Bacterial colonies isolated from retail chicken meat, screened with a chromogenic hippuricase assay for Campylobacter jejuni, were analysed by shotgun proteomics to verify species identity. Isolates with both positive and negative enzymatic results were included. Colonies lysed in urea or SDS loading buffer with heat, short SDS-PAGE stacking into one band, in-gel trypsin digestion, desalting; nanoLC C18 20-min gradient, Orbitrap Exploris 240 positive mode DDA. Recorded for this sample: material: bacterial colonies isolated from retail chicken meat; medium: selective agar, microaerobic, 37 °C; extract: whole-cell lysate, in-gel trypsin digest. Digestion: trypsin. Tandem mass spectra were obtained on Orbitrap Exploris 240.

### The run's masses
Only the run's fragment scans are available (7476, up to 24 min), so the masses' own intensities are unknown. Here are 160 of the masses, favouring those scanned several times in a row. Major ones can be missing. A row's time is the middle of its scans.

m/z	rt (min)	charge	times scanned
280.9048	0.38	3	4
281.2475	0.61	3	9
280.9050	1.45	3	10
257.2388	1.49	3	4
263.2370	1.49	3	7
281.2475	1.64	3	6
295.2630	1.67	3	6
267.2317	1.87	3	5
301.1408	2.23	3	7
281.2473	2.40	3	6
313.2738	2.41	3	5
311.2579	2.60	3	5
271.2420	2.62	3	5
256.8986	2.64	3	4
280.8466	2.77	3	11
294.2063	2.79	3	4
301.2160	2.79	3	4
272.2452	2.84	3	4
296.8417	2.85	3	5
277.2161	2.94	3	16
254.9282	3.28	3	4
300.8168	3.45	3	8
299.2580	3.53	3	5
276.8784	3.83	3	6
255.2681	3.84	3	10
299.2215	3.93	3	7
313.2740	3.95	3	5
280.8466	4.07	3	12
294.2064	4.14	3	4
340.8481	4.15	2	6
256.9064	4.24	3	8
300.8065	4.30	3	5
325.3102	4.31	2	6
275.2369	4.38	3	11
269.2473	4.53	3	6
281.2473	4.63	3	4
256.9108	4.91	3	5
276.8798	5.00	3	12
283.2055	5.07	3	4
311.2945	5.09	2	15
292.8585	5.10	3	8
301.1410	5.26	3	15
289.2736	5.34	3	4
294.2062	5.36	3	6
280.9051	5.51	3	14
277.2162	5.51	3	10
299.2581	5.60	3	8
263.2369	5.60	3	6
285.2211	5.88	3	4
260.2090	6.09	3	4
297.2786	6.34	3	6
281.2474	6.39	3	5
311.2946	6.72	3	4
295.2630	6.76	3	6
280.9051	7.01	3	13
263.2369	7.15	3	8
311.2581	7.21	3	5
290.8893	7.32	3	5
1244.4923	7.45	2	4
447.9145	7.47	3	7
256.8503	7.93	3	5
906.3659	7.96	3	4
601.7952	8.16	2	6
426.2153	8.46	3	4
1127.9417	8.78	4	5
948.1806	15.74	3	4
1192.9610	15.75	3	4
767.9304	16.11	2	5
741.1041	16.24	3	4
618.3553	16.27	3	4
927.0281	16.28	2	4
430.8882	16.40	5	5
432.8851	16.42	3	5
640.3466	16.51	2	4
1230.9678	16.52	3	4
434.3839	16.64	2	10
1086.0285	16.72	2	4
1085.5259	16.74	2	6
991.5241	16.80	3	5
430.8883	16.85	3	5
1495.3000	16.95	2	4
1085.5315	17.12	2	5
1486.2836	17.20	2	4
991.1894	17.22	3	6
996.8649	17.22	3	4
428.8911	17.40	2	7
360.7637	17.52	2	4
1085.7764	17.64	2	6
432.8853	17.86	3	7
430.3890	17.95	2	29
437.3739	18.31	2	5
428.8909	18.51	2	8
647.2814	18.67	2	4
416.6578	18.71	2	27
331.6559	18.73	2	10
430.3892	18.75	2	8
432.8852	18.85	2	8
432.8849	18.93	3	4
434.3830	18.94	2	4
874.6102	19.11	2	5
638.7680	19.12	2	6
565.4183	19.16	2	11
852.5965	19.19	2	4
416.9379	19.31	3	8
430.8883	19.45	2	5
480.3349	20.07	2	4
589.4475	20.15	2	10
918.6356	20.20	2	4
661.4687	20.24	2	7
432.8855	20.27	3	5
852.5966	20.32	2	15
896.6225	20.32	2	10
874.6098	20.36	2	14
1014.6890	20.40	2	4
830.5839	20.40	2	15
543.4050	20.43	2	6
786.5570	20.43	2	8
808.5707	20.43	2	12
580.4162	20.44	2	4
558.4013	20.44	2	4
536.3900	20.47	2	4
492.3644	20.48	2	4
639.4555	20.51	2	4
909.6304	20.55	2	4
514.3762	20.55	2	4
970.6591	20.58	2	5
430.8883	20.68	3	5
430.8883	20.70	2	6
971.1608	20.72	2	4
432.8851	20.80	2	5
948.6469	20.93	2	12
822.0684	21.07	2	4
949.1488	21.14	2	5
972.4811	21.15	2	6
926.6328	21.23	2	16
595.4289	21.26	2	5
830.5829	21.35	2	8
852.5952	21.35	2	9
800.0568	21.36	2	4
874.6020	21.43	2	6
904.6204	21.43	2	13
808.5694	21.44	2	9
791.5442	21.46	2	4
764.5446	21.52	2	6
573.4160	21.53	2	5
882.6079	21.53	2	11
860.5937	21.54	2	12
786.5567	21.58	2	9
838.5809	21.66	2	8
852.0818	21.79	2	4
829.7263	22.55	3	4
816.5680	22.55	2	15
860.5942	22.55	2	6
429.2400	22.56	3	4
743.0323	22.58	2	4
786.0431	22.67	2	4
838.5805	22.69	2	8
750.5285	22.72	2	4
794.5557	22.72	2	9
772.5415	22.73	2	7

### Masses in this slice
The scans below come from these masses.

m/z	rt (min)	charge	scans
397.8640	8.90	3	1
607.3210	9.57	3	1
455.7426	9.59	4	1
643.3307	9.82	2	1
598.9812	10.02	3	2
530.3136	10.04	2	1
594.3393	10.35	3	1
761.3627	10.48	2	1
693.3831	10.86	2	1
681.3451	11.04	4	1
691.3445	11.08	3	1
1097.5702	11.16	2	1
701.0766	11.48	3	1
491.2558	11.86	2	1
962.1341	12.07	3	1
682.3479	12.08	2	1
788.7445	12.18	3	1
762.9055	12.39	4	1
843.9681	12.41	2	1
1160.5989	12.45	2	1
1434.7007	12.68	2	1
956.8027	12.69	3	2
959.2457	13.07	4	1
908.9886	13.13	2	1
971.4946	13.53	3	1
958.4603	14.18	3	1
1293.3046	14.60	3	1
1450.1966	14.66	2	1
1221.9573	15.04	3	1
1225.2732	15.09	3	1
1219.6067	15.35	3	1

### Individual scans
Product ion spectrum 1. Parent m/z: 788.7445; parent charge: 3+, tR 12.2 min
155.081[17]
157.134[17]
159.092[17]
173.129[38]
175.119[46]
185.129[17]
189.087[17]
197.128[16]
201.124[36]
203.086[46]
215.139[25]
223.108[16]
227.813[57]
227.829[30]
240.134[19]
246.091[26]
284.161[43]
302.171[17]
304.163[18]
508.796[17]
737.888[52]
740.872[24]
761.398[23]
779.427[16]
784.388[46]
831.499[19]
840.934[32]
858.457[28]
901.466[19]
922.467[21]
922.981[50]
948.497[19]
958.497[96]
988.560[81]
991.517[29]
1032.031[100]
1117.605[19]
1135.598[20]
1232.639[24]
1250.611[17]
Best match: TSLFAEQLPLRADGYLEVEGR [high, 90%]
Labelled peaks: 175.119 -> y1+ +R | 922.467 -> y8+ | 737.888 -> y13++ | 858.457 -> y15++ +QL | 922.981 -> y16++ +E | 958.497 -> y17++ +A | 1032.031 -> y18++ +F | 189.087 -> b2+ +TS | 302.171 -> b3+ +L | 284.161 -> b3-H2O+

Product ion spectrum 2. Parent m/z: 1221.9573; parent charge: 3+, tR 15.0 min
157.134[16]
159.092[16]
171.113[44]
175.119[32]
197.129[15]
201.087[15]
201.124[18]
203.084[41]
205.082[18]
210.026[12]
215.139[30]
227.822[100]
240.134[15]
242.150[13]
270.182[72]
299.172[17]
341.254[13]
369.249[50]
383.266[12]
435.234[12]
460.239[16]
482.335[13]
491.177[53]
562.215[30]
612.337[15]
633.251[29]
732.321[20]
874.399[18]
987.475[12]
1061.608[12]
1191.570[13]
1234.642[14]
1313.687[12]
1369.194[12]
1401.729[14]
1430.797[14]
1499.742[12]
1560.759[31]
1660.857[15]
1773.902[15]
Best match: AVVVLDANGTVVYEELVKEITTEPDYDAAVAALGE [low, 60%]
Labelled peaks: 205.082 -> y2+ +GE | 460.239 -> y5+ +AAL | 171.113 -> b2+ +AV | 270.182 -> b3+ +V | 369.249 -> b4+ +V | 482.335 -> b5+ +L | 612.337 -> y7-H2O+ | 341.254 -> a4+ | 242.150 -> internal AAV | 491.177 -> internal PDYD | 562.215 -> internal PDYDA | 633.251 -> internal PDYDAA

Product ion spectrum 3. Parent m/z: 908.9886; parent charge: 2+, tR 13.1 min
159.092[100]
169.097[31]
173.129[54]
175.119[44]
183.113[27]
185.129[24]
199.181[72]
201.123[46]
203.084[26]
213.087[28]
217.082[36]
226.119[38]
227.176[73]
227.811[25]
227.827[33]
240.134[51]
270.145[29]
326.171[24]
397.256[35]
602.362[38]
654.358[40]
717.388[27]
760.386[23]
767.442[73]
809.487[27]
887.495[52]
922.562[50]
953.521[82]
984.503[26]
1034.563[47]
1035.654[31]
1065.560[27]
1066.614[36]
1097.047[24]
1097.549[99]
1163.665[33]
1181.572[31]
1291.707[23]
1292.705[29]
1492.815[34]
Best match: LALPQLSEEDFINSLK [very low, 30%] or LALPQISEEDFINSLK [very low, 30%]
Mass alone cannot separate the I and L versions.
Labelled peaks under the best match: 1181.572 -> y10+ | 760.386 -> y13++ +PQL | 185.129 -> b2+ +LA
Likely also present: LLLEKPDLLLLDEPTNHLDAESVLWLEQHLK (4+, m/z 909.50): 227.176 -> b2+ | 397.256 -> y3+ | 654.358 -> y5+ | 767.442 -> y6+ | 922.562 -> b8+ | 953.521 -> y7+

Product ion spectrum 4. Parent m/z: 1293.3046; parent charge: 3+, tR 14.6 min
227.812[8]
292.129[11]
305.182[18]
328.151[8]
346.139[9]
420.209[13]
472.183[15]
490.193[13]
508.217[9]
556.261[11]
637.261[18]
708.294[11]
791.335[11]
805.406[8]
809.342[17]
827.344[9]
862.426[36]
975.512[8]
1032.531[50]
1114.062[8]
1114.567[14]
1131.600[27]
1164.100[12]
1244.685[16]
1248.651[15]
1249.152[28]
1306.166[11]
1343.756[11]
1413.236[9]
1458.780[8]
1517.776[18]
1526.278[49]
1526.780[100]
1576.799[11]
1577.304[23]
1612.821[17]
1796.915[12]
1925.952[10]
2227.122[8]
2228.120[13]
Best match: ESFSGFATPETIDGLVSTIESGGHDVIVGLGGGSAIDSAK [high, 90%]
Labelled peaks: 305.182 -> y3+ +SAK | 420.209 -> y4+ +D | 805.406 -> y9+ | 862.426 -> y10+ +G | 975.512 -> y11+ +L | 1032.531 -> y12+ +G | 1131.600 -> y13+ +V | 1244.685 -> y14+ +I | 1343.756 -> y15+ +V | 1458.780 -> y16+ +D | 1796.915 -> y20+ | 1925.952 -> y21+ +E | 2227.122 -> y24+ +STI | 1114.062 -> y24++ | 1248.651 -> y27++ +GLV | 1306.166 -> y28++ +D | 1413.236 -> y30++ +TI | 1526.278 -> y32++ +PE | 1576.799 -> y33++ +T | 1114.567 -> y13-NH3+ | 1517.776 -> y32-NH3++ | 346.139 -> b3-H2O+ | 490.193 -> b5-H2O+ | 637.261 -> b6-H2O+ | 708.294 -> b7-H2O+ | 809.342 -> b8-H2O+ | 292.129 -> internal FSG | 328.151 -> internal TPE | 556.261 -> internal PETID | 1249.152 -> y27++ 13C | 1526.780 -> y32++ 13C | 1577.304 -> y33++ 13C | 2228.120 -> y24+ 13C

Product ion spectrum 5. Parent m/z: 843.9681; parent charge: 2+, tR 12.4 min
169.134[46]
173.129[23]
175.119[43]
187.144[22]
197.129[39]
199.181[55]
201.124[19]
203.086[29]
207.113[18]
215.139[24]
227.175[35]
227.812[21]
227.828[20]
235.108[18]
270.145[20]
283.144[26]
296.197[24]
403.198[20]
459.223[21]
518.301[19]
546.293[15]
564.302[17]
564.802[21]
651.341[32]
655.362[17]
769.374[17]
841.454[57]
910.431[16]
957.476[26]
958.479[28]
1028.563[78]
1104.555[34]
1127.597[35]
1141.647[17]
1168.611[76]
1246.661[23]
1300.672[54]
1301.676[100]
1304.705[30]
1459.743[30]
Best match: APTLYLPVNTDLEIK [high, 90%]
Labelled peaks: 1028.563 -> y9+ | 1141.647 -> y10+ +L | 1304.705 -> y11+ +Y | 270.145 -> b3+ +APT | 546.293 -> b5+ +LY | 518.301 -> a5+

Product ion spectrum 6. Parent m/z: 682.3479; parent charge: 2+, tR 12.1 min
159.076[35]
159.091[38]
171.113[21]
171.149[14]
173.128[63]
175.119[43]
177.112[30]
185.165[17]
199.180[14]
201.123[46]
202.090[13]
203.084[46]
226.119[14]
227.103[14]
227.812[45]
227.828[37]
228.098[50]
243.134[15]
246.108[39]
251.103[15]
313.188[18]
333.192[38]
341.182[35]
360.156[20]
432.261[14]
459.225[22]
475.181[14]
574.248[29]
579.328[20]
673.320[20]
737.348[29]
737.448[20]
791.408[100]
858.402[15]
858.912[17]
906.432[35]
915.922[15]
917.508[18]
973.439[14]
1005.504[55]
Best match: SASIVDPDFVWK [very high, 99%]
Labelled peaks: 333.192 -> y2+ +WK | 432.261 -> y3+ +V | 579.328 -> y4+ +F | 791.408 -> y6+ +PD | 906.432 -> y7+ +D | 1005.504 -> y8+ +V | 159.076 -> b2+ +SA | 246.108 -> b3+ +S | 228.098 -> b3-H2O+ | 341.182 -> b4-H2O+ | 360.156 -> internal PDF | 459.225 -> internal PDFV | 475.181 -> internal DPDF | 159.091 -> W immonium

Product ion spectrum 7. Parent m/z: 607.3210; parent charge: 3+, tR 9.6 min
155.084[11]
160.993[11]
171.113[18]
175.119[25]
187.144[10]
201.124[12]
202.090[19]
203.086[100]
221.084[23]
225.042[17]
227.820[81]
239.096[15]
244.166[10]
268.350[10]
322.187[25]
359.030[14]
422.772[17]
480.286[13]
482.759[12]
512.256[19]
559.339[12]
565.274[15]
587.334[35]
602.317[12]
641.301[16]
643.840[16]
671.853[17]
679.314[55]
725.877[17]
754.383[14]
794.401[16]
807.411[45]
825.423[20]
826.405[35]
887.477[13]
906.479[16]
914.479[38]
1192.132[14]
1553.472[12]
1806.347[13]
Best match: MRISVPTEVKNNEFR [very high, 99%]
Labelled peaks: 175.119 -> y1+ +R | 322.187 -> y2+ +F | 565.274 -> y4+ +NE | 679.314 -> y5+ +N | 807.411 -> y6+ +K | 906.479 -> y7+ +V | 587.334 -> b5+ | 914.479 -> b8+ +PTE | 559.339 -> a5+

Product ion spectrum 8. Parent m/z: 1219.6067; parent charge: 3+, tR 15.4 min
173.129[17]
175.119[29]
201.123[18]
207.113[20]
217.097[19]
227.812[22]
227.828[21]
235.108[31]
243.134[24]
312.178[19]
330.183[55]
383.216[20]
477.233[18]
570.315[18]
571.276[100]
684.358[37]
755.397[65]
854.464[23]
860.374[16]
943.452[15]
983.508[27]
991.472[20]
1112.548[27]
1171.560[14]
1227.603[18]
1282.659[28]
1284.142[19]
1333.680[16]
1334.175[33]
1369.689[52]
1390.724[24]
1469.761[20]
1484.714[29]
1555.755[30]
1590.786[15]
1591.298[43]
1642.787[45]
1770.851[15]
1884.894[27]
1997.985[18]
Best match: FSLEGGESAIVLLDEVLNQSADSGLEEVAIGMAHR [very high, 99%]
Labelled peaks: 175.119 -> y1+ +R | 312.178 -> y2+ +H | 383.216 -> y3+ +A | 571.276 -> y5+ +GM | 684.358 -> y6+ +I | 755.397 -> y7+ +A | 854.464 -> y8+ +V | 983.508 -> y9+ +E | 1112.548 -> y10+ +E | 1282.659 -> y12+ +GL | 1369.689 -> y13+ +S | 1484.714 -> y14+ +D | 1555.755 -> y15+ +A | 1642.787 -> y16+ +S | 1770.851 -> y17+ +Q | 1884.894 -> y18+ +N | 1997.985 -> y19+ +L | 1227.603 -> y23++ | 1284.142 -> y24++ +L | 1333.680 -> y25++ +V | 1590.786 -> y31++ | 235.108 -> b2+ +FS | 477.233 -> b4+ +LE | 991.472 -> b10+ | 217.097 -> b2-H2O+ | 330.183 -> b3-H2O+ | 860.374 -> b9-H2O+ | 207.113 -> a2+ | 173.129 -> internal SL-CO | 201.123 -> internal SL | 243.134 -> internal LE | 1334.175 -> y25++ 13C | 1591.298 -> y31++ 13C

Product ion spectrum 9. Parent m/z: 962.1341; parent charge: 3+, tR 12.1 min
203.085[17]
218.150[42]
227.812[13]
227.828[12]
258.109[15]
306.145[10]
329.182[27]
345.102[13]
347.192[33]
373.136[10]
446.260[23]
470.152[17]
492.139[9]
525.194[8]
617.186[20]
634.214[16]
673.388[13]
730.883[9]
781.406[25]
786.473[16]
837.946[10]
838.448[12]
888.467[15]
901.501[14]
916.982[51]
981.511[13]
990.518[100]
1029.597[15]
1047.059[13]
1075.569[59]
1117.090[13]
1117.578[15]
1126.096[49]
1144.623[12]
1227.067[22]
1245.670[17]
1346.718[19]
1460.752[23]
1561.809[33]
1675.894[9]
Best match: AADDNM[Oxidation]TGIFGTLTNTTDKDINLVEAK [very high, 99%]
Labelled peaks: 218.150 -> y2+ +AK | 347.192 -> y3+ +E | 446.260 -> y4+ +V | 673.388 -> y6+ +NL | 786.473 -> y7+ +I | 901.501 -> y8+ +D | 1029.597 -> y9+ +K | 1144.623 -> y10+ +D | 1245.670 -> y11+ +T | 1346.718 -> y12+ +T | 1460.752 -> y13+ +N | 730.883 -> y13++ | 1561.809 -> y14+ +T | 781.406 -> y14++ | 837.946 -> y15++ +L | 888.467 -> y16++ +T | 916.982 -> y17++ +G | 990.518 -> y18++ +F | 1047.059 -> y19++ +I | 1075.569 -> y20++ +G | 1126.096 -> y21++ +T | 258.109 -> b3+ +AAD | 373.136 -> b4+ +D | 634.214 -> b6+ +NM[Oxidation] | 329.182 -> y3-H2O+ | 981.511 -> y18-H2O++ | 1117.090 -> y21-H2O++ | 1117.578 -> y21-NH3++ | 470.152 -> b5-NH3+ | 617.186 -> b6-NH3+ | 306.145 -> internal FGT | 345.102 -> internal DDN | 492.139 -> internal DDNM[Oxidation] | 838.448 -> y15++ 13C

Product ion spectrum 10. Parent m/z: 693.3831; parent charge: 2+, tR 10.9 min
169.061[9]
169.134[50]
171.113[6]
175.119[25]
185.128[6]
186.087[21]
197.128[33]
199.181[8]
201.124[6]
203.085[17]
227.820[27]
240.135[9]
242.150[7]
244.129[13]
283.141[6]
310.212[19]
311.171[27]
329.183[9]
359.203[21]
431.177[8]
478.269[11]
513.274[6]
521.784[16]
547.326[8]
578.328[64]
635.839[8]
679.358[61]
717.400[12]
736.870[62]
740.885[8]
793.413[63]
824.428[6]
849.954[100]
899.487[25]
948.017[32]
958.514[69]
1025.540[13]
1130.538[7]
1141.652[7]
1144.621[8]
Best match: AAVSVPMTAAALGAR [moderate, 70%]
Labelled peaks: 175.119 -> y1+ +R | 958.514 -> y10+ | 1144.621 -> y12+ +SV | 242.150 -> b3+ +AAV | 329.183 -> b4+ +S | 311.171 -> b4-H2O+

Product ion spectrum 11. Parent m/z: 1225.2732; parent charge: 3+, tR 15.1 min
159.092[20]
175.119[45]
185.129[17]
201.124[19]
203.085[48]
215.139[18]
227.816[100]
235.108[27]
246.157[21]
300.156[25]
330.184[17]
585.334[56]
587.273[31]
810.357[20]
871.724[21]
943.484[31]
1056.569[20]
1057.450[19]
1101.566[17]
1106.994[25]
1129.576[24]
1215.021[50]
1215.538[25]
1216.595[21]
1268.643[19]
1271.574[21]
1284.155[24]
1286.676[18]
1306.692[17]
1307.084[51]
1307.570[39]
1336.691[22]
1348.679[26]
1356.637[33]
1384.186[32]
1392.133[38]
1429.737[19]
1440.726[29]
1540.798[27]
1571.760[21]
Best match: FSLEGGESAIVLLDEVLNQSADSGLEEVAIGM[Oxidation]AHR selected as M+1 [very low, 35%] or FSLEGGESAIVLLDEVLN[Deamidated]QSADSGLEEVAIGM[Oxidation]AHR [very low, 10%]
A deamidated peptide is hard to tell from a heavier isotope of the unmodified one.
Labelled peaks under the best match: 175.119 -> y1+ +R | 587.273 -> y5+ | 1571.760 -> y15+ | 235.108 -> b2+ +FS | 330.184 -> b3-H2O+

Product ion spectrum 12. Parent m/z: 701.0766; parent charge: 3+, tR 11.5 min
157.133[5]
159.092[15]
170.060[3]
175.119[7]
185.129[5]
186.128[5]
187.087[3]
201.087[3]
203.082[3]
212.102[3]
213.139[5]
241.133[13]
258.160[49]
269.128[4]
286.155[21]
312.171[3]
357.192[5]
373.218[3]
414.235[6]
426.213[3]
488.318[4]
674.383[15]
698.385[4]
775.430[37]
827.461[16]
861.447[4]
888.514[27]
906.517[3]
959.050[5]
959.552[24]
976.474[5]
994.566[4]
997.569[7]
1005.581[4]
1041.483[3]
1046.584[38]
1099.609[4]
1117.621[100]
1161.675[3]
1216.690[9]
Best match: IAASGRPGPVVVGLPEDVLVR [high, 90%]
Labelled peaks: 175.119 -> y1+ +R | 827.461 -> y7+ | 414.235 -> y7++ | 997.569 -> y9+ +GL | 959.050 -> y19++ | 994.566 -> y20++ +A | 185.129 -> b2+ +IA | 906.517 -> b10+ | 1005.581 -> b11+ +V | 1161.675 -> b13+ +VG | 357.192 -> y6-NH3++ | 157.133 -> a2+
Likely also present: WVASAITGEVTLR (2+, m/z 701.89): 286.155 -> b2+ | 488.318 -> y4+ | 674.383 -> y6+ | 775.430 -> y7+ | 888.514 -> y8+ | 959.552 -> y9+ | 1046.584 -> y10+ | 1117.621 -> y11+ | 1216.690 -> y12+

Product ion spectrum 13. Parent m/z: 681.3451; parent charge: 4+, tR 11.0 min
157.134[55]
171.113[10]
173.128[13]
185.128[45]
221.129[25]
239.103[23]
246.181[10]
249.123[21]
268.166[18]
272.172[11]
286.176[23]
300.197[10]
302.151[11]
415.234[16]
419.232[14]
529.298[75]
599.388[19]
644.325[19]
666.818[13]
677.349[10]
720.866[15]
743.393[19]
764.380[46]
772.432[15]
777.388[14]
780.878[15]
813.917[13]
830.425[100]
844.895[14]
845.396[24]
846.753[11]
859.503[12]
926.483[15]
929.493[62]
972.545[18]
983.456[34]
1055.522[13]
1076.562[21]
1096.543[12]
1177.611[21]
Best match: AIVFDHDGQIVSSGQLEHEQIFPR [high, 90%]
Labelled peaks: 272.172 -> y2+ +PR | 926.483 -> y7+ | 1055.522 -> y8+ +E | 677.349 -> y11++ +GQL | 720.866 -> y12++ +S | 764.380 -> y13++ +S | 813.917 -> y14++ +V | 846.753 -> y22+++ | 185.128 -> b2+ +AI | 983.456 -> b9+ | 1096.543 -> b10+ +I | 1177.611 -> b11-H2O+ | 157.134 -> a2+

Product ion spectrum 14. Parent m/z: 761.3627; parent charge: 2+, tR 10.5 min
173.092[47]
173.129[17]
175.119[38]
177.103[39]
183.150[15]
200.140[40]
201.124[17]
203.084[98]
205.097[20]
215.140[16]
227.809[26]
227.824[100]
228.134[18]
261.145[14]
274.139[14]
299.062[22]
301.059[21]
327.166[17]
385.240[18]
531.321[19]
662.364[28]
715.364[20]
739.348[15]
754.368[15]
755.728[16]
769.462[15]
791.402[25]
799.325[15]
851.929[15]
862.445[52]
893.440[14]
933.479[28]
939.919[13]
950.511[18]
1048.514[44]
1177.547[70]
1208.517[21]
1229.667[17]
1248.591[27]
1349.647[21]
Best match: TATAEDAAEMATAIR [very high, 99%]
Labelled peaks: 175.119 -> y1+ +R | 531.321 -> y5+ | 662.364 -> y6+ +M | 791.402 -> y7+ +E | 862.445 -> y8+ +A | 933.479 -> y9+ +A | 1048.514 -> y10+ +D | 1177.547 -> y11+ +E | 1248.591 -> y12+ +A | 1349.647 -> y13+ +T | 173.092 -> b2+ +TA | 274.139 -> b3+ +T | 327.166 -> b4-H2O+

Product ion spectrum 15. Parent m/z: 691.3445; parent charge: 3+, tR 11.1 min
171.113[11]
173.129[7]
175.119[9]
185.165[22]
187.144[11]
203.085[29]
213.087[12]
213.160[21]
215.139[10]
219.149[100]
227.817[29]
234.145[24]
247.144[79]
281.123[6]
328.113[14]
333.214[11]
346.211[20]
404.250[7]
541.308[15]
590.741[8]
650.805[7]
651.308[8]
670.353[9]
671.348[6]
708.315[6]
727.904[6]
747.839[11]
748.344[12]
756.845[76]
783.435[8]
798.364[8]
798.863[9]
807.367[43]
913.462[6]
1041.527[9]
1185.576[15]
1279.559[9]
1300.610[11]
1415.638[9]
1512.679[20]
Best match: FVVITPDDGSEEIEHAVSK [very high, 99%]
Labelled peaks: 234.145 -> y2+ +SK | 333.214 -> y3+ +V | 404.250 -> y4+ +A | 541.308 -> y5+ +H | 670.353 -> y6+ +E | 783.435 -> y7+ +I | 1041.527 -> y9+ +EE | 1185.576 -> y11+ +GS | 1300.610 -> y12+ +D | 650.805 -> y12++ | 1415.638 -> y13+ +D | 708.315 -> y13++ | 1512.679 -> y14+ +P | 756.845 -> y14++ | 807.367 -> y15++ +T | 247.144 -> b2+ +FV | 346.211 -> b3+ +V | 747.839 -> y14-H2O++ | 798.364 -> y15-H2O++ | 798.863 -> y15-NH3++ | 219.149 -> a2+ | 171.113 -> internal AV | 185.165 -> internal VI-CO | 187.144 -> internal IT-CO | 213.087 -> internal PD | 213.160 -> internal VI | 215.139 -> internal IT | 328.113 -> internal PDD | 651.308 -> y12++ 13C | 748.344 -> y14-H2O++ 13C

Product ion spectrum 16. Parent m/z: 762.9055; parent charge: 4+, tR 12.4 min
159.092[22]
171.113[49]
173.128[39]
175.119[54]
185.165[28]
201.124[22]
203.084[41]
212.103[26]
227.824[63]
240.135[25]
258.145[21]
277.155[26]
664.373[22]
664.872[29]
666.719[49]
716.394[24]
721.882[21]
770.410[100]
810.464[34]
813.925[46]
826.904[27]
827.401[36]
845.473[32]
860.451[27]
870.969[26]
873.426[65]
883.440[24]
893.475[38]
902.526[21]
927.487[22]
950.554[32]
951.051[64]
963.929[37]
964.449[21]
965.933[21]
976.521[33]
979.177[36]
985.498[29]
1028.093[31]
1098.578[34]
Best match: LGAEEITRDIPNISPDALADLDDRGIIR [high, 90%]
Labelled peaks: 175.119 -> y1+ +R | 664.373 -> y12++ | 721.882 -> y13++ +D | 770.410 -> y14++ +P | 813.925 -> y15++ +S | 927.487 -> y17++ +NI | 893.475 -> y24+++ | 979.177 -> y27+++ +GAE | 171.113 -> b2+ +LG | 985.498 -> b9+ | 1098.578 -> b10+ +I | 883.440 -> b25+++ | 664.872 -> y12++ 13C

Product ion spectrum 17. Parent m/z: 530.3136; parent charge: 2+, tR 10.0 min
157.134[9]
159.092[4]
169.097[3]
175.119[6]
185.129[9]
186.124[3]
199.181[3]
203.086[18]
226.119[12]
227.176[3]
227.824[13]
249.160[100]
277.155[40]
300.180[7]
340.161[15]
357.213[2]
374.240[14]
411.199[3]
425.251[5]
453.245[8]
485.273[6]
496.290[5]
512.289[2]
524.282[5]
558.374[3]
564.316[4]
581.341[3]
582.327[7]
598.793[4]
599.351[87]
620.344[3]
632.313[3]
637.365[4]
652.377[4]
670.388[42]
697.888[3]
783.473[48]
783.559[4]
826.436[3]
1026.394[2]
Best match: YIIAPQNLK [very high, 99%]
Labelled peaks: 374.240 -> y3+ +NLK | 599.351 -> y5+ +PQ | 300.180 -> y5++ | 670.388 -> y6+ +A | 783.473 -> y7+ +I | 277.155 -> b2+ +YI | 357.213 -> y3-NH3+ | 485.273 -> y4-NH3+ | 582.327 -> y5-NH3+ | 249.160 -> a2+ | 157.134 -> internal IA-CO | 169.097 -> internal AP | 185.129 -> internal IA | 199.181 -> internal II-CO | 226.119 -> internal PQ | 227.176 -> internal II | 340.161 -> internal PQN | 411.199 -> internal APQN | 453.245 -> internal PQNL

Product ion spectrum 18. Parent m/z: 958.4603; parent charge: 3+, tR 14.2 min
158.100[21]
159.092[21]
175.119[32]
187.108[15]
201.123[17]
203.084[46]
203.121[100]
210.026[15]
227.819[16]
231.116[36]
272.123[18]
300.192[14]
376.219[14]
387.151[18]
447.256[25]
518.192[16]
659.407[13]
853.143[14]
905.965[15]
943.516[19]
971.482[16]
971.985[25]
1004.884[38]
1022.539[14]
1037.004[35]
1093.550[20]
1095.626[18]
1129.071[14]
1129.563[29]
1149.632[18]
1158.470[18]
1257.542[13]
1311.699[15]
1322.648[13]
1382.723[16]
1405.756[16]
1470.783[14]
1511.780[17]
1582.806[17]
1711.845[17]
Best match: MVGDDVAIMMVEAEATDHALDLVATGAK [very high, 99%]
Labelled peaks: 376.219 -> y4+ | 447.256 -> y5+ +A | 659.407 -> y7+ +LV | 1095.626 -> y11+ | 1311.699 -> y13+ +TD | 1382.723 -> y14+ +A | 1511.780 -> y15+ +E | 1582.806 -> y16+ +A | 1711.845 -> y17+ +E | 905.965 -> y18++ +V | 971.482 -> y19++ +M | 1037.004 -> y20++ +M | 1093.550 -> y21++ +I | 1129.071 -> y22++ +A | 231.116 -> b2+ +MV | 518.192 -> b5+ +GDD | 201.123 -> y2-NH3+ | 203.121 -> a2+ | 272.123 -> internal VGD | 387.151 -> internal VGDD | 971.985 -> y19++ 13C | 1129.563 -> y22++ 13C

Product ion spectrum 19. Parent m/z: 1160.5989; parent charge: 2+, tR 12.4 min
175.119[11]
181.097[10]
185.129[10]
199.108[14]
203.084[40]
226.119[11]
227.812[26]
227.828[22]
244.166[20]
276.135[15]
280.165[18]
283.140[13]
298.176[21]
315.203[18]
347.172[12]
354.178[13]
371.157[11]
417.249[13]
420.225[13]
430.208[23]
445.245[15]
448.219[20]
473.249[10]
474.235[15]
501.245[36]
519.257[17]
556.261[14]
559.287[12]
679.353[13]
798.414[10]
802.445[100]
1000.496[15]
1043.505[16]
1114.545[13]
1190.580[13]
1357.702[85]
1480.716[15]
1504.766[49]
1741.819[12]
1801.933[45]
Best match: TAFGAAPTVFPLETDPQYVAPK [high, 90%]
Labelled peaks: 244.166 -> y2+ +PK | 315.203 -> y3+ +A | 802.445 -> y7+ | 1357.702 -> y12+ | 679.353 -> y12++ | 1504.766 -> y13+ +F | 1801.933 -> y16+ +PTV | 448.219 -> b5+ | 519.257 -> b6+ +A | 298.176 -> y3-NH3+ | 430.208 -> b5-H2O+ | 501.245 -> b6-H2O+ | 798.414 -> b9-H2O+ | 420.225 -> a5+ | 181.097 -> internal PT-H2O | 199.108 -> internal PT | 226.119 -> internal PQ | 276.135 -> internal AFG | 347.172 -> internal AFGA | 445.245 -> internal PTVF | 556.261 -> internal PLETD | 559.287 -> internal PQYVA

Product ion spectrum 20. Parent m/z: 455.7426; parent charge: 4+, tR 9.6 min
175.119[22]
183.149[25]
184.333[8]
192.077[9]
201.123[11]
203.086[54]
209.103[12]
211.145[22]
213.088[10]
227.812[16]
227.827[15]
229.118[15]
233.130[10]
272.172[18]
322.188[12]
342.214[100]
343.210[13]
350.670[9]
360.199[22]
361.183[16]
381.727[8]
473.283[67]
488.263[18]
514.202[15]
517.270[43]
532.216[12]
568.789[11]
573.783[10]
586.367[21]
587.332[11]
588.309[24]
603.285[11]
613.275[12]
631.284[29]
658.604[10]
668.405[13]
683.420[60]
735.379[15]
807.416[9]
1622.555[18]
The same neutral mass as scan 7, in a different charge state and at about the same time. Shared peaks include that scan's b5+, y1+, y2+ and y6+.
Best match: MRISVPTEVKNNEFR [high, 90%]
Labelled peaks: 175.119 -> y1+ +R | 322.188 -> y2+ +F | 807.416 -> y6+ | 568.789 -> y9++ +TEV | 201.123 -> b3++ +MRI | 488.263 -> b4+ +S | 587.332 -> b5+ +V

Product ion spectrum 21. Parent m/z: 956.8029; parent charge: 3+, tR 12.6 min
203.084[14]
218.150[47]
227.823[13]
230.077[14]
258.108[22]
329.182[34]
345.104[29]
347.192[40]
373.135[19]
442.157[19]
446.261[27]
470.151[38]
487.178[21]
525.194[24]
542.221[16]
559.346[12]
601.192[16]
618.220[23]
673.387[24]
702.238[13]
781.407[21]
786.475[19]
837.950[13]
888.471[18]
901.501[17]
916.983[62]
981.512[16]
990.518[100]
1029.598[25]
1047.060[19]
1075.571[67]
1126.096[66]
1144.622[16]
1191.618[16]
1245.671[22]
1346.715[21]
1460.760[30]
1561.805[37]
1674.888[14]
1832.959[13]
Compared with scan 9, this peptide measures about 15.99 Da lighter. Recurring here: that scan's y14++, y15++, y16++, y17++, y18++, y19++, y20++ and y21++. Shifted by that mass: scan 9's b6+ to 618.220.
Best match: AADDNMTGIFGTLTNTTDKDINLVEAK [very high, 99%]
Labelled peaks: 218.150 -> y2+ +AK | 347.192 -> y3+ +E | 446.261 -> y4+ +V | 559.346 -> y5+ +L | 673.387 -> y6+ +N | 786.475 -> y7+ +I | 901.501 -> y8+ +D | 1029.598 -> y9+ +K | 1144.622 -> y10+ +D | 1245.671 -> y11+ +T | 1346.715 -> y12+ +T | 1460.760 -> y13+ +N | 1561.805 -> y14+ +T | 781.407 -> y14++ | 1674.888 -> y15+ +L | 837.950 -> y15++ | 888.471 -> y16++ +T | 1832.959 -> y17+ +G | 916.983 -> y17++ | 990.518 -> y18++ +F | 1047.060 -> y19++ +I | 1075.571 -> y20++ +G | 1126.096 -> y21++ +T | 1191.618 -> y22++ +M | 258.108 -> b3+ +AAD | 373.135 -> b4+ +D | 487.178 -> b5+ +N | 618.220 -> b6+ +M | 329.182 -> y3-H2O+ | 981.512 -> y18-H2O++ | 470.151 -> b5-NH3+ | 601.192 -> b6-NH3+ | 702.238 -> b7-NH3+ | 230.077 -> internal DN | 345.104 -> internal DDN

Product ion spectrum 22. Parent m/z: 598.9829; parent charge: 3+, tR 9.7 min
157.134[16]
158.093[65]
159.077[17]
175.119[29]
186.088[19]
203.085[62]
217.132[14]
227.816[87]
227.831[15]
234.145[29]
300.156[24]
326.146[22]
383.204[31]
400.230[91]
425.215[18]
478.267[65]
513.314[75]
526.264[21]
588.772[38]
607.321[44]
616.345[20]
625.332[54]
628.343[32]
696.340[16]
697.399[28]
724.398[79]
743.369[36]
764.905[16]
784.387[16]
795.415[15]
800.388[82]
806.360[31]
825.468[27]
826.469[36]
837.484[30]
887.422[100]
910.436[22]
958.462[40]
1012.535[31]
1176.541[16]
Best match: TSHVTVVLASGDDLPQR [very high, 99%]
Labelled peaks: 175.119 -> y1+ +R | 400.230 -> y3+ +PQ | 513.314 -> y4+ +L | 628.343 -> y5+ +D | 743.369 -> y6+ +D | 800.388 -> y7+ +G | 887.422 -> y8+ +S | 958.462 -> y9+ +A | 326.146 -> b3+ +TSH | 425.215 -> b4+ +V | 526.264 -> b5+ +T | 625.332 -> b6+ +V | 724.398 -> b7+ +V | 837.484 -> b8+ +L | 158.093 -> y1-NH3+ | 383.204 -> y3-NH3+ | 795.415 -> y15-NH3++ | 607.321 -> b6-H2O+ | 159.077 -> internal AS

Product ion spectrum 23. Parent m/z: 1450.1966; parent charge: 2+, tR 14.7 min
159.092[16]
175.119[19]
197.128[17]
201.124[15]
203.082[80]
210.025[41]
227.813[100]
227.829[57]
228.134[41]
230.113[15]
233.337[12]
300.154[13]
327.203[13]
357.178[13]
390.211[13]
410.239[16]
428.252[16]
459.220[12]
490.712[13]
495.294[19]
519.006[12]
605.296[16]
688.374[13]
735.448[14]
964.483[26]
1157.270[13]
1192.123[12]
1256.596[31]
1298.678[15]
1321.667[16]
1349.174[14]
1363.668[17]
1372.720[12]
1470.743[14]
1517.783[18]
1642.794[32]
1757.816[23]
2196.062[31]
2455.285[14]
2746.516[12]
Best match: VQVTFEPLEVDGDTIYEFENAITGGR [high, 90%]
Labelled peaks: 175.119 -> y1+ +R | 390.211 -> y4+ +TGG | 688.374 -> y7+ +NAI | 964.483 -> y9+ +FE | 1256.596 -> y11+ +YE | 1470.743 -> y13+ +TI | 1642.794 -> y15+ +GD | 1757.816 -> y16+ +D | 2196.062 -> y20+ | 228.134 -> b2+ +VQ | 327.203 -> b3+ +V | 428.252 -> b4+ +T | 410.239 -> b4-H2O+

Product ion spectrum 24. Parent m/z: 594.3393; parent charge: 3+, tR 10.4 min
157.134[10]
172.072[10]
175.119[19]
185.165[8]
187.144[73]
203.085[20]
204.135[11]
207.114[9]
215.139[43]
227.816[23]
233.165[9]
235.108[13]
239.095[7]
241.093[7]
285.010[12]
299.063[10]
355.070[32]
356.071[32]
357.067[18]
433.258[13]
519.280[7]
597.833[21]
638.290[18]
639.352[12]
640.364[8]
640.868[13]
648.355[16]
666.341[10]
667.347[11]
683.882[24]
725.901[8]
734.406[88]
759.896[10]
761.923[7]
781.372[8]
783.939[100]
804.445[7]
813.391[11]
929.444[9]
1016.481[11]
Best match: TLVTSSIVDRVVAAHGR [high, 90%]
Labelled peaks: 175.119 -> y1+ +R | 433.258 -> y8++ | 640.364 -> y12++ | 683.882 -> y13++ +S | 734.406 -> y14++ +T | 783.939 -> y15++ +V | 215.139 -> b2+ +TL | 187.144 -> a2+

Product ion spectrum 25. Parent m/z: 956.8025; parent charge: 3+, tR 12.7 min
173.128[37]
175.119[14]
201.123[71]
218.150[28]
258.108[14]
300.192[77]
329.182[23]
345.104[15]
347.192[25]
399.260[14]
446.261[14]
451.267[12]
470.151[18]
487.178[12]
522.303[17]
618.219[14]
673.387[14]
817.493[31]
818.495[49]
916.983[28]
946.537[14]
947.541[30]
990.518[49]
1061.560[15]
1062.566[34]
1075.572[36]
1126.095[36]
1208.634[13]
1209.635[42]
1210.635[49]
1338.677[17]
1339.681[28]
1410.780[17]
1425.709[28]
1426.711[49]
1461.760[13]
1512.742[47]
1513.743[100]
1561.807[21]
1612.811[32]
Same precursor as scan 21 and at about the same time. Shared peaks include that scan's y3+, y4+, y6+, y14+, y17++, y18++, y20++ and y21++.
Best match: AADDNMTGIFGTLTNTTDKDINLVEAK [high, 90%]
Labelled peaks: 218.150 -> y2+ +AK | 347.192 -> y3+ +E | 446.261 -> y4+ +V | 673.387 -> y6+ +NL | 1561.807 -> y14+ | 916.983 -> y17++ +GTL | 990.518 -> y18++ +F | 1075.572 -> y20++ +GI | 1126.095 -> y21++ +T | 258.108 -> b3+ +AAD | 487.178 -> b5+ +DN | 618.219 -> b6+ +M | 201.123 -> y2-NH3+ | 329.182 -> y3-H2O+ | 470.151 -> b5-NH3+ | 345.104 -> internal DDN
Likely also present: SLVVSSEFDEPVVAYLR (2+, m/z 955.50): 175.119 -> y1+ | 300.192 -> b3+ | 399.260 -> b4+ | 451.267 -> y3+ | 522.303 -> y4+ | 817.493 -> y7+ | 946.537 -> y8+ | 1061.560 -> y9+ | 1208.634 -> y10+

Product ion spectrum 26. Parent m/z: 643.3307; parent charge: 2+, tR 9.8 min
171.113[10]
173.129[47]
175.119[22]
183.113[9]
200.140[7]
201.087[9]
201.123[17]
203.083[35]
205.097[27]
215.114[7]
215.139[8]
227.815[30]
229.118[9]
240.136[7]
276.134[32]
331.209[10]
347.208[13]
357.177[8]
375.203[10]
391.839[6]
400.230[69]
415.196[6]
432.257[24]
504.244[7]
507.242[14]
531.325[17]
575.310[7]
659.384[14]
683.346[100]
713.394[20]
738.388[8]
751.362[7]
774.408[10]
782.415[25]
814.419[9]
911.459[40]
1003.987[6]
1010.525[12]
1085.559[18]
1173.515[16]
Best match: FGAVEVPADPQR [very high, 99%]
Labelled peaks: 175.119 -> y1+ +R | 400.230 -> y3+ +PQ | 683.346 -> y6+ +PAD | 782.415 -> y7+ +V | 911.459 -> y8+ +E | 1010.525 -> y9+ +V | 205.097 -> b2+ +FG | 276.134 -> b3+ +A | 375.203 -> b4+ +V | 504.244 -> b5+ +E | 347.208 -> a4+ | 171.113 -> internal AV | 201.123 -> internal VE-CO | 229.118 -> internal VE | 357.177 -> internal GAVE

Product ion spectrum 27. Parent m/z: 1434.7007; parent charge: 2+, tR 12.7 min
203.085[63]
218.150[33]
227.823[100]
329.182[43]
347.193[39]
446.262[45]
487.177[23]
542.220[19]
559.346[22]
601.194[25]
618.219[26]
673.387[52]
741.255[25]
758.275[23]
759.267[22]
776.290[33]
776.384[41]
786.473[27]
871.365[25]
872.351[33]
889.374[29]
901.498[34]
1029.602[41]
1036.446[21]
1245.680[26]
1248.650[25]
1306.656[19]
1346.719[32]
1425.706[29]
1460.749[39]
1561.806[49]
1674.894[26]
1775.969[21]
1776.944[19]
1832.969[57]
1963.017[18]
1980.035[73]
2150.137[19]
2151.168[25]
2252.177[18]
The same neutral mass as scan 21, at another charge and at about the same time. The peaks in common include scan 21's y8+, y9+, y11+, y12+, y13+, y14+, y15+ and y17+.
Best match: AADDNMTGIFGTLTNTTDKDINLVEAK [very high, 99%]
Labelled peaks: 218.150 -> y2+ +AK | 347.193 -> y3+ +E | 446.262 -> y4+ +V | 559.346 -> y5+ +L | 673.387 -> y6+ +N | 786.473 -> y7+ +I | 901.498 -> y8+ +D | 1029.602 -> y9+ +K | 1245.680 -> y11+ +TD | 1346.719 -> y12+ +T | 1460.749 -> y13+ +N | 1561.806 -> y14+ +T | 1674.894 -> y15+ +L | 1775.969 -> y16+ +T | 1832.969 -> y17+ +G | 1980.035 -> y18+ +F | 2150.137 -> y20+ +GI | 1248.650 -> y23++ +NMT | 487.177 -> b5+ | 618.219 -> b6+ +M | 776.290 -> b8+ +TG | 889.374 -> b9+ +I | 1036.446 -> b10+ +F | 329.182 -> y3-H2O+ | 1963.017 -> y18-NH3+ | 601.194 -> b6-NH3+ | 758.275 -> b8-H2O+ | 759.267 -> b8-NH3+ | 871.365 -> b9-H2O+ | 872.351 -> b9-NH3+ | 1425.706 -> prec-H2O++

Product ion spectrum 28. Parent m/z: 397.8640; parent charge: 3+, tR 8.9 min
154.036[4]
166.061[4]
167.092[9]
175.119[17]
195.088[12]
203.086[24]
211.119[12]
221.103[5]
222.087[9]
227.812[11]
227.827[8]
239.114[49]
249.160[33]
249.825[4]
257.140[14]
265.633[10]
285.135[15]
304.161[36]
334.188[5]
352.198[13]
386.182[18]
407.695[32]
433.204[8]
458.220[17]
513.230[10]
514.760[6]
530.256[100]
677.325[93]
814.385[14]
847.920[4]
Best match: YITHFPEER [very high, 99%]
Labelled peaks: 175.119 -> y1+ +R | 304.161 -> y2+ +E | 433.204 -> y3+ +E | 530.256 -> y4+ +P | 265.633 -> y4++ | 677.325 -> y5+ +F | 814.385 -> y6+ +H | 407.695 -> y6++ | 458.220 -> y7++ +T | 514.760 -> y8++ +I | 513.230 -> y4-NH3+ | 249.160 -> a2+ | 211.119 -> internal TH-CO | 221.103 -> internal TH-H2O | 239.114 -> internal TH | 257.140 -> internal HF-CO | 285.135 -> internal HF | 334.188 -> internal ITH-H2O | 352.198 -> internal ITH | 386.182 -> internal THF

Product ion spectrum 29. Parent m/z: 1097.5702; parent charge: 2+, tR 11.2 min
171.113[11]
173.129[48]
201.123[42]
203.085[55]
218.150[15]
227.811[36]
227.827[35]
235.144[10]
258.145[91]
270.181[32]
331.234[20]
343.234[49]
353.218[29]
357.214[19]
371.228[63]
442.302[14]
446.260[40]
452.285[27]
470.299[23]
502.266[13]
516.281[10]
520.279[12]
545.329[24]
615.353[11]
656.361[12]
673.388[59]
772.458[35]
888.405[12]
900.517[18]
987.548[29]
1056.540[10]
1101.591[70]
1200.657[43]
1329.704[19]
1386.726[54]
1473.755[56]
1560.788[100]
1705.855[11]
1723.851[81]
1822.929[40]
Best match: TVGIVYSSGEVNSQVQVDLAK selected as M+1 [very high, 99%]
Labelled peaks: 218.150 -> y2+ +AK | 331.234 -> y3+ +L | 446.260 -> y4+ +D | 545.329 -> y5+ +V | 673.388 -> y6+ +Q | 772.458 -> y7+ +V | 900.517 -> y8+ +Q | 987.548 -> y9+ +S | 1101.591 -> y10+ +N | 1200.657 -> y11+ +V | 1329.704 -> y12+ +E | 1386.726 -> y13+ +G | 1473.755 -> y14+ +S | 1560.788 -> y15+ +S | 1723.851 -> y16+ +Y | 1822.929 -> y17+ +V | 201.123 -> b2+ +TV | 258.145 -> b3+ +G | 371.228 -> b4+ +I | 470.299 -> b5+ +V | 656.361 -> y6-NH3+ | 1705.855 -> y16-H2O+ | 353.218 -> b4-H2O+ | 452.285 -> b5-H2O+ | 615.353 -> b6-H2O+ | 173.129 -> a2+ | 343.234 -> a4+ | 442.302 -> a5+ | 171.113 -> internal GI | 270.181 -> internal VGI

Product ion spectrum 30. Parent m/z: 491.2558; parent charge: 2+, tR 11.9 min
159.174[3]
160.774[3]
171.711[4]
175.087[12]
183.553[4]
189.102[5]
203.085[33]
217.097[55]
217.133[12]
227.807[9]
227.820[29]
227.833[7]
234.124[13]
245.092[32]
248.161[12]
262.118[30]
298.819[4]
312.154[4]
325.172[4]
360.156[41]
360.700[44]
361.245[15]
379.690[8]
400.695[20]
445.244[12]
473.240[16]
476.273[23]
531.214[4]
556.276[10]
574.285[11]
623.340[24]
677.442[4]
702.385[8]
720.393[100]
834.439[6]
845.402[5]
Best match: FNPFDLTK [very high, 99%]
Labelled peaks: 248.161 -> y2+ +TK | 361.245 -> y3+ +L | 476.273 -> y4+ +D | 623.340 -> y5+ +F | 720.393 -> y6+ +P | 360.700 -> y6++ | 834.439 -> y7+ +N | 262.118 -> b2+ +FN | 702.385 -> y6-H2O+ | 245.092 -> b2-NH3+ | 234.124 -> a2+ | 360.156 -> internal PFD | 473.240 -> internal PFDL | 574.285 -> internal PFDLT

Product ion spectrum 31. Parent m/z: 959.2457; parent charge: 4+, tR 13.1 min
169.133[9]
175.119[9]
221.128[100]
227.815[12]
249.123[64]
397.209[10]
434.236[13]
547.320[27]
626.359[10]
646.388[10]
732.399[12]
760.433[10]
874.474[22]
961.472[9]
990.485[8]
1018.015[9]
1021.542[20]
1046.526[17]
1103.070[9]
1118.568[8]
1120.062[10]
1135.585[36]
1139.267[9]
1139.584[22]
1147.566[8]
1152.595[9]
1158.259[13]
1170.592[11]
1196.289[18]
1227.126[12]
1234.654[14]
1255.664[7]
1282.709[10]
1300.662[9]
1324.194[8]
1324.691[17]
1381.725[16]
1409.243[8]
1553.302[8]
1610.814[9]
Best match: TFLGPVDSEAGLHYLRPETAQGIFVNFNNVLTASR [very high, 99%]
Labelled peaks: 175.119 -> y1+ +R | 434.236 -> y4+ +TAS | 547.320 -> y5+ +L | 646.388 -> y6+ +V | 760.433 -> y7+ +N | 874.474 -> y8+ +N | 1021.542 -> y9+ +F | 1135.585 -> y10+ +N | 1234.654 -> y11+ +V | 1381.725 -> y12+ +F | 1255.664 -> y22++ | 1324.194 -> y23++ +H | 1409.243 -> y25++ +GL | 1158.259 -> y32+++ | 249.123 -> b2+ +TF | 1170.592 -> b22++ | 1227.126 -> b23++ +I | 1300.662 -> b24++ +F | 1118.568 -> y10-NH3+ | 221.128 -> a2+ | 1324.691 -> y23++ 13C

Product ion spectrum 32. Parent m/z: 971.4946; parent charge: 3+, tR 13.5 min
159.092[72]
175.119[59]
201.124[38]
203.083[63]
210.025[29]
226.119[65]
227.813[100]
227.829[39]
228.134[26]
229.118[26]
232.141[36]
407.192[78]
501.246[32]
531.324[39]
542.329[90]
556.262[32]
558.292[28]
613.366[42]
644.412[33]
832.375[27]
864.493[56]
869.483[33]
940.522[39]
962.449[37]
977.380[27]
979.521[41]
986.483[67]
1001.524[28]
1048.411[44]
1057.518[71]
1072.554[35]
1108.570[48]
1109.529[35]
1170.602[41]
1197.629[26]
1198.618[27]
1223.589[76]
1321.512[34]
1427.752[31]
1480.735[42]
Best match: ALADDLKPYLRPVDETGEESGPGDLVR [very low, 25%] or VEGWEAYHASTLVGLRTEHAVGARFR [very low, 25%]
More than one sequence is compatible with the scan.
Labelled peaks under the best match: 175.119 -> y1+ +R
Likely also present: EFHDDWFATGDLGSLDEDGYLSIVGR (3+, m/z 972.11): 232.141 -> y2+ | 531.324 -> y5+ | 644.412 -> y6+ | 864.493 -> y8+ | 977.380 -> b7+ | 979.521 -> y9+ | 1048.411 -> b8+ | 1108.570 -> y10+ | 1223.589 -> y11+ | 1321.512 -> b11+ | 1480.735 -> y14+

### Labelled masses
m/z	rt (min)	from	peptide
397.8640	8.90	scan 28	YITHFPEER
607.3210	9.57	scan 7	MRISVPTEVKNNEFR
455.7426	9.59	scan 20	MRISVPTEVKNNEFR
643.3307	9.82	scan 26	FGAVEVPADPQR
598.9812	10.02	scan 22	TSHVTVVLASGDDLPQR
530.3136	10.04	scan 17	YIIAPQNLK
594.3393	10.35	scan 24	TLVTSSIVDRVVAAHGR
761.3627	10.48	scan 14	TATAEDAAEMATAIR
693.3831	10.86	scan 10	AAVSVPMTAAALGAR (uncertain)
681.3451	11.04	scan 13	AIVFDHDGQIVSSGQLEHEQIFPR
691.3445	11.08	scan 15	FVVITPDDGSEEIEHAVSK
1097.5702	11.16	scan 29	TVGIVYSSGEVNSQVQVDLAK selected as M+1
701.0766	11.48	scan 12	IAASGRPGPVVVGLPEDVLVR
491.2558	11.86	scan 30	FNPFDLTK
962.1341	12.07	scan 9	AADDNM[Oxidation]TGIFGTLTNTTDKDINLVEAK
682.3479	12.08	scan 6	SASIVDPDFVWK
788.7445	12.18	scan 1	TSLFAEQLPLRADGYLEVEGR
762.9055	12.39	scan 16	LGAEEITRDIPNISPDALADLDDRGIIR
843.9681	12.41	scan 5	APTLYLPVNTDLEIK
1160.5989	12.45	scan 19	TAFGAAPTVFPLETDPQYVAPK
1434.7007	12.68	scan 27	AADDNMTGIFGTLTNTTDKDINLVEAK
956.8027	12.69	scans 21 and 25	AADDNMTGIFGTLTNTTDKDINLVEAK
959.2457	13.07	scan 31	TFLGPVDSEAGLHYLRPETAQGIFVNFNNVLTASR
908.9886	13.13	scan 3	LALPQLSEEDFINSLK (only a guess)
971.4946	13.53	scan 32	ALADDLKPYLRPVDETGEESGPGDLVR (only a guess)
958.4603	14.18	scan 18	MVGDDVAIMMVEAEATDHALDLVATGAK
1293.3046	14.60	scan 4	ESFSGFATPETIDGLVSTIESGGHDVIVGLGGGSAIDSAK
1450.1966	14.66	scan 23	VQVTFEPLEVDGDTIYEFENAITGGR
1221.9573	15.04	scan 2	AVVVLDANGTVVYEELVKEITTEPDYDAAVAALGE (uncertain)
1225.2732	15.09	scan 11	FSLEGGESAIVLLDEVLNQSADSGLEEVAIGM[Oxidation]AHR selected as M+1 (only a guess)
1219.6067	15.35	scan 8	FSLEGGESAIVLLDEVLNQSADSGLEEVAIGMAHR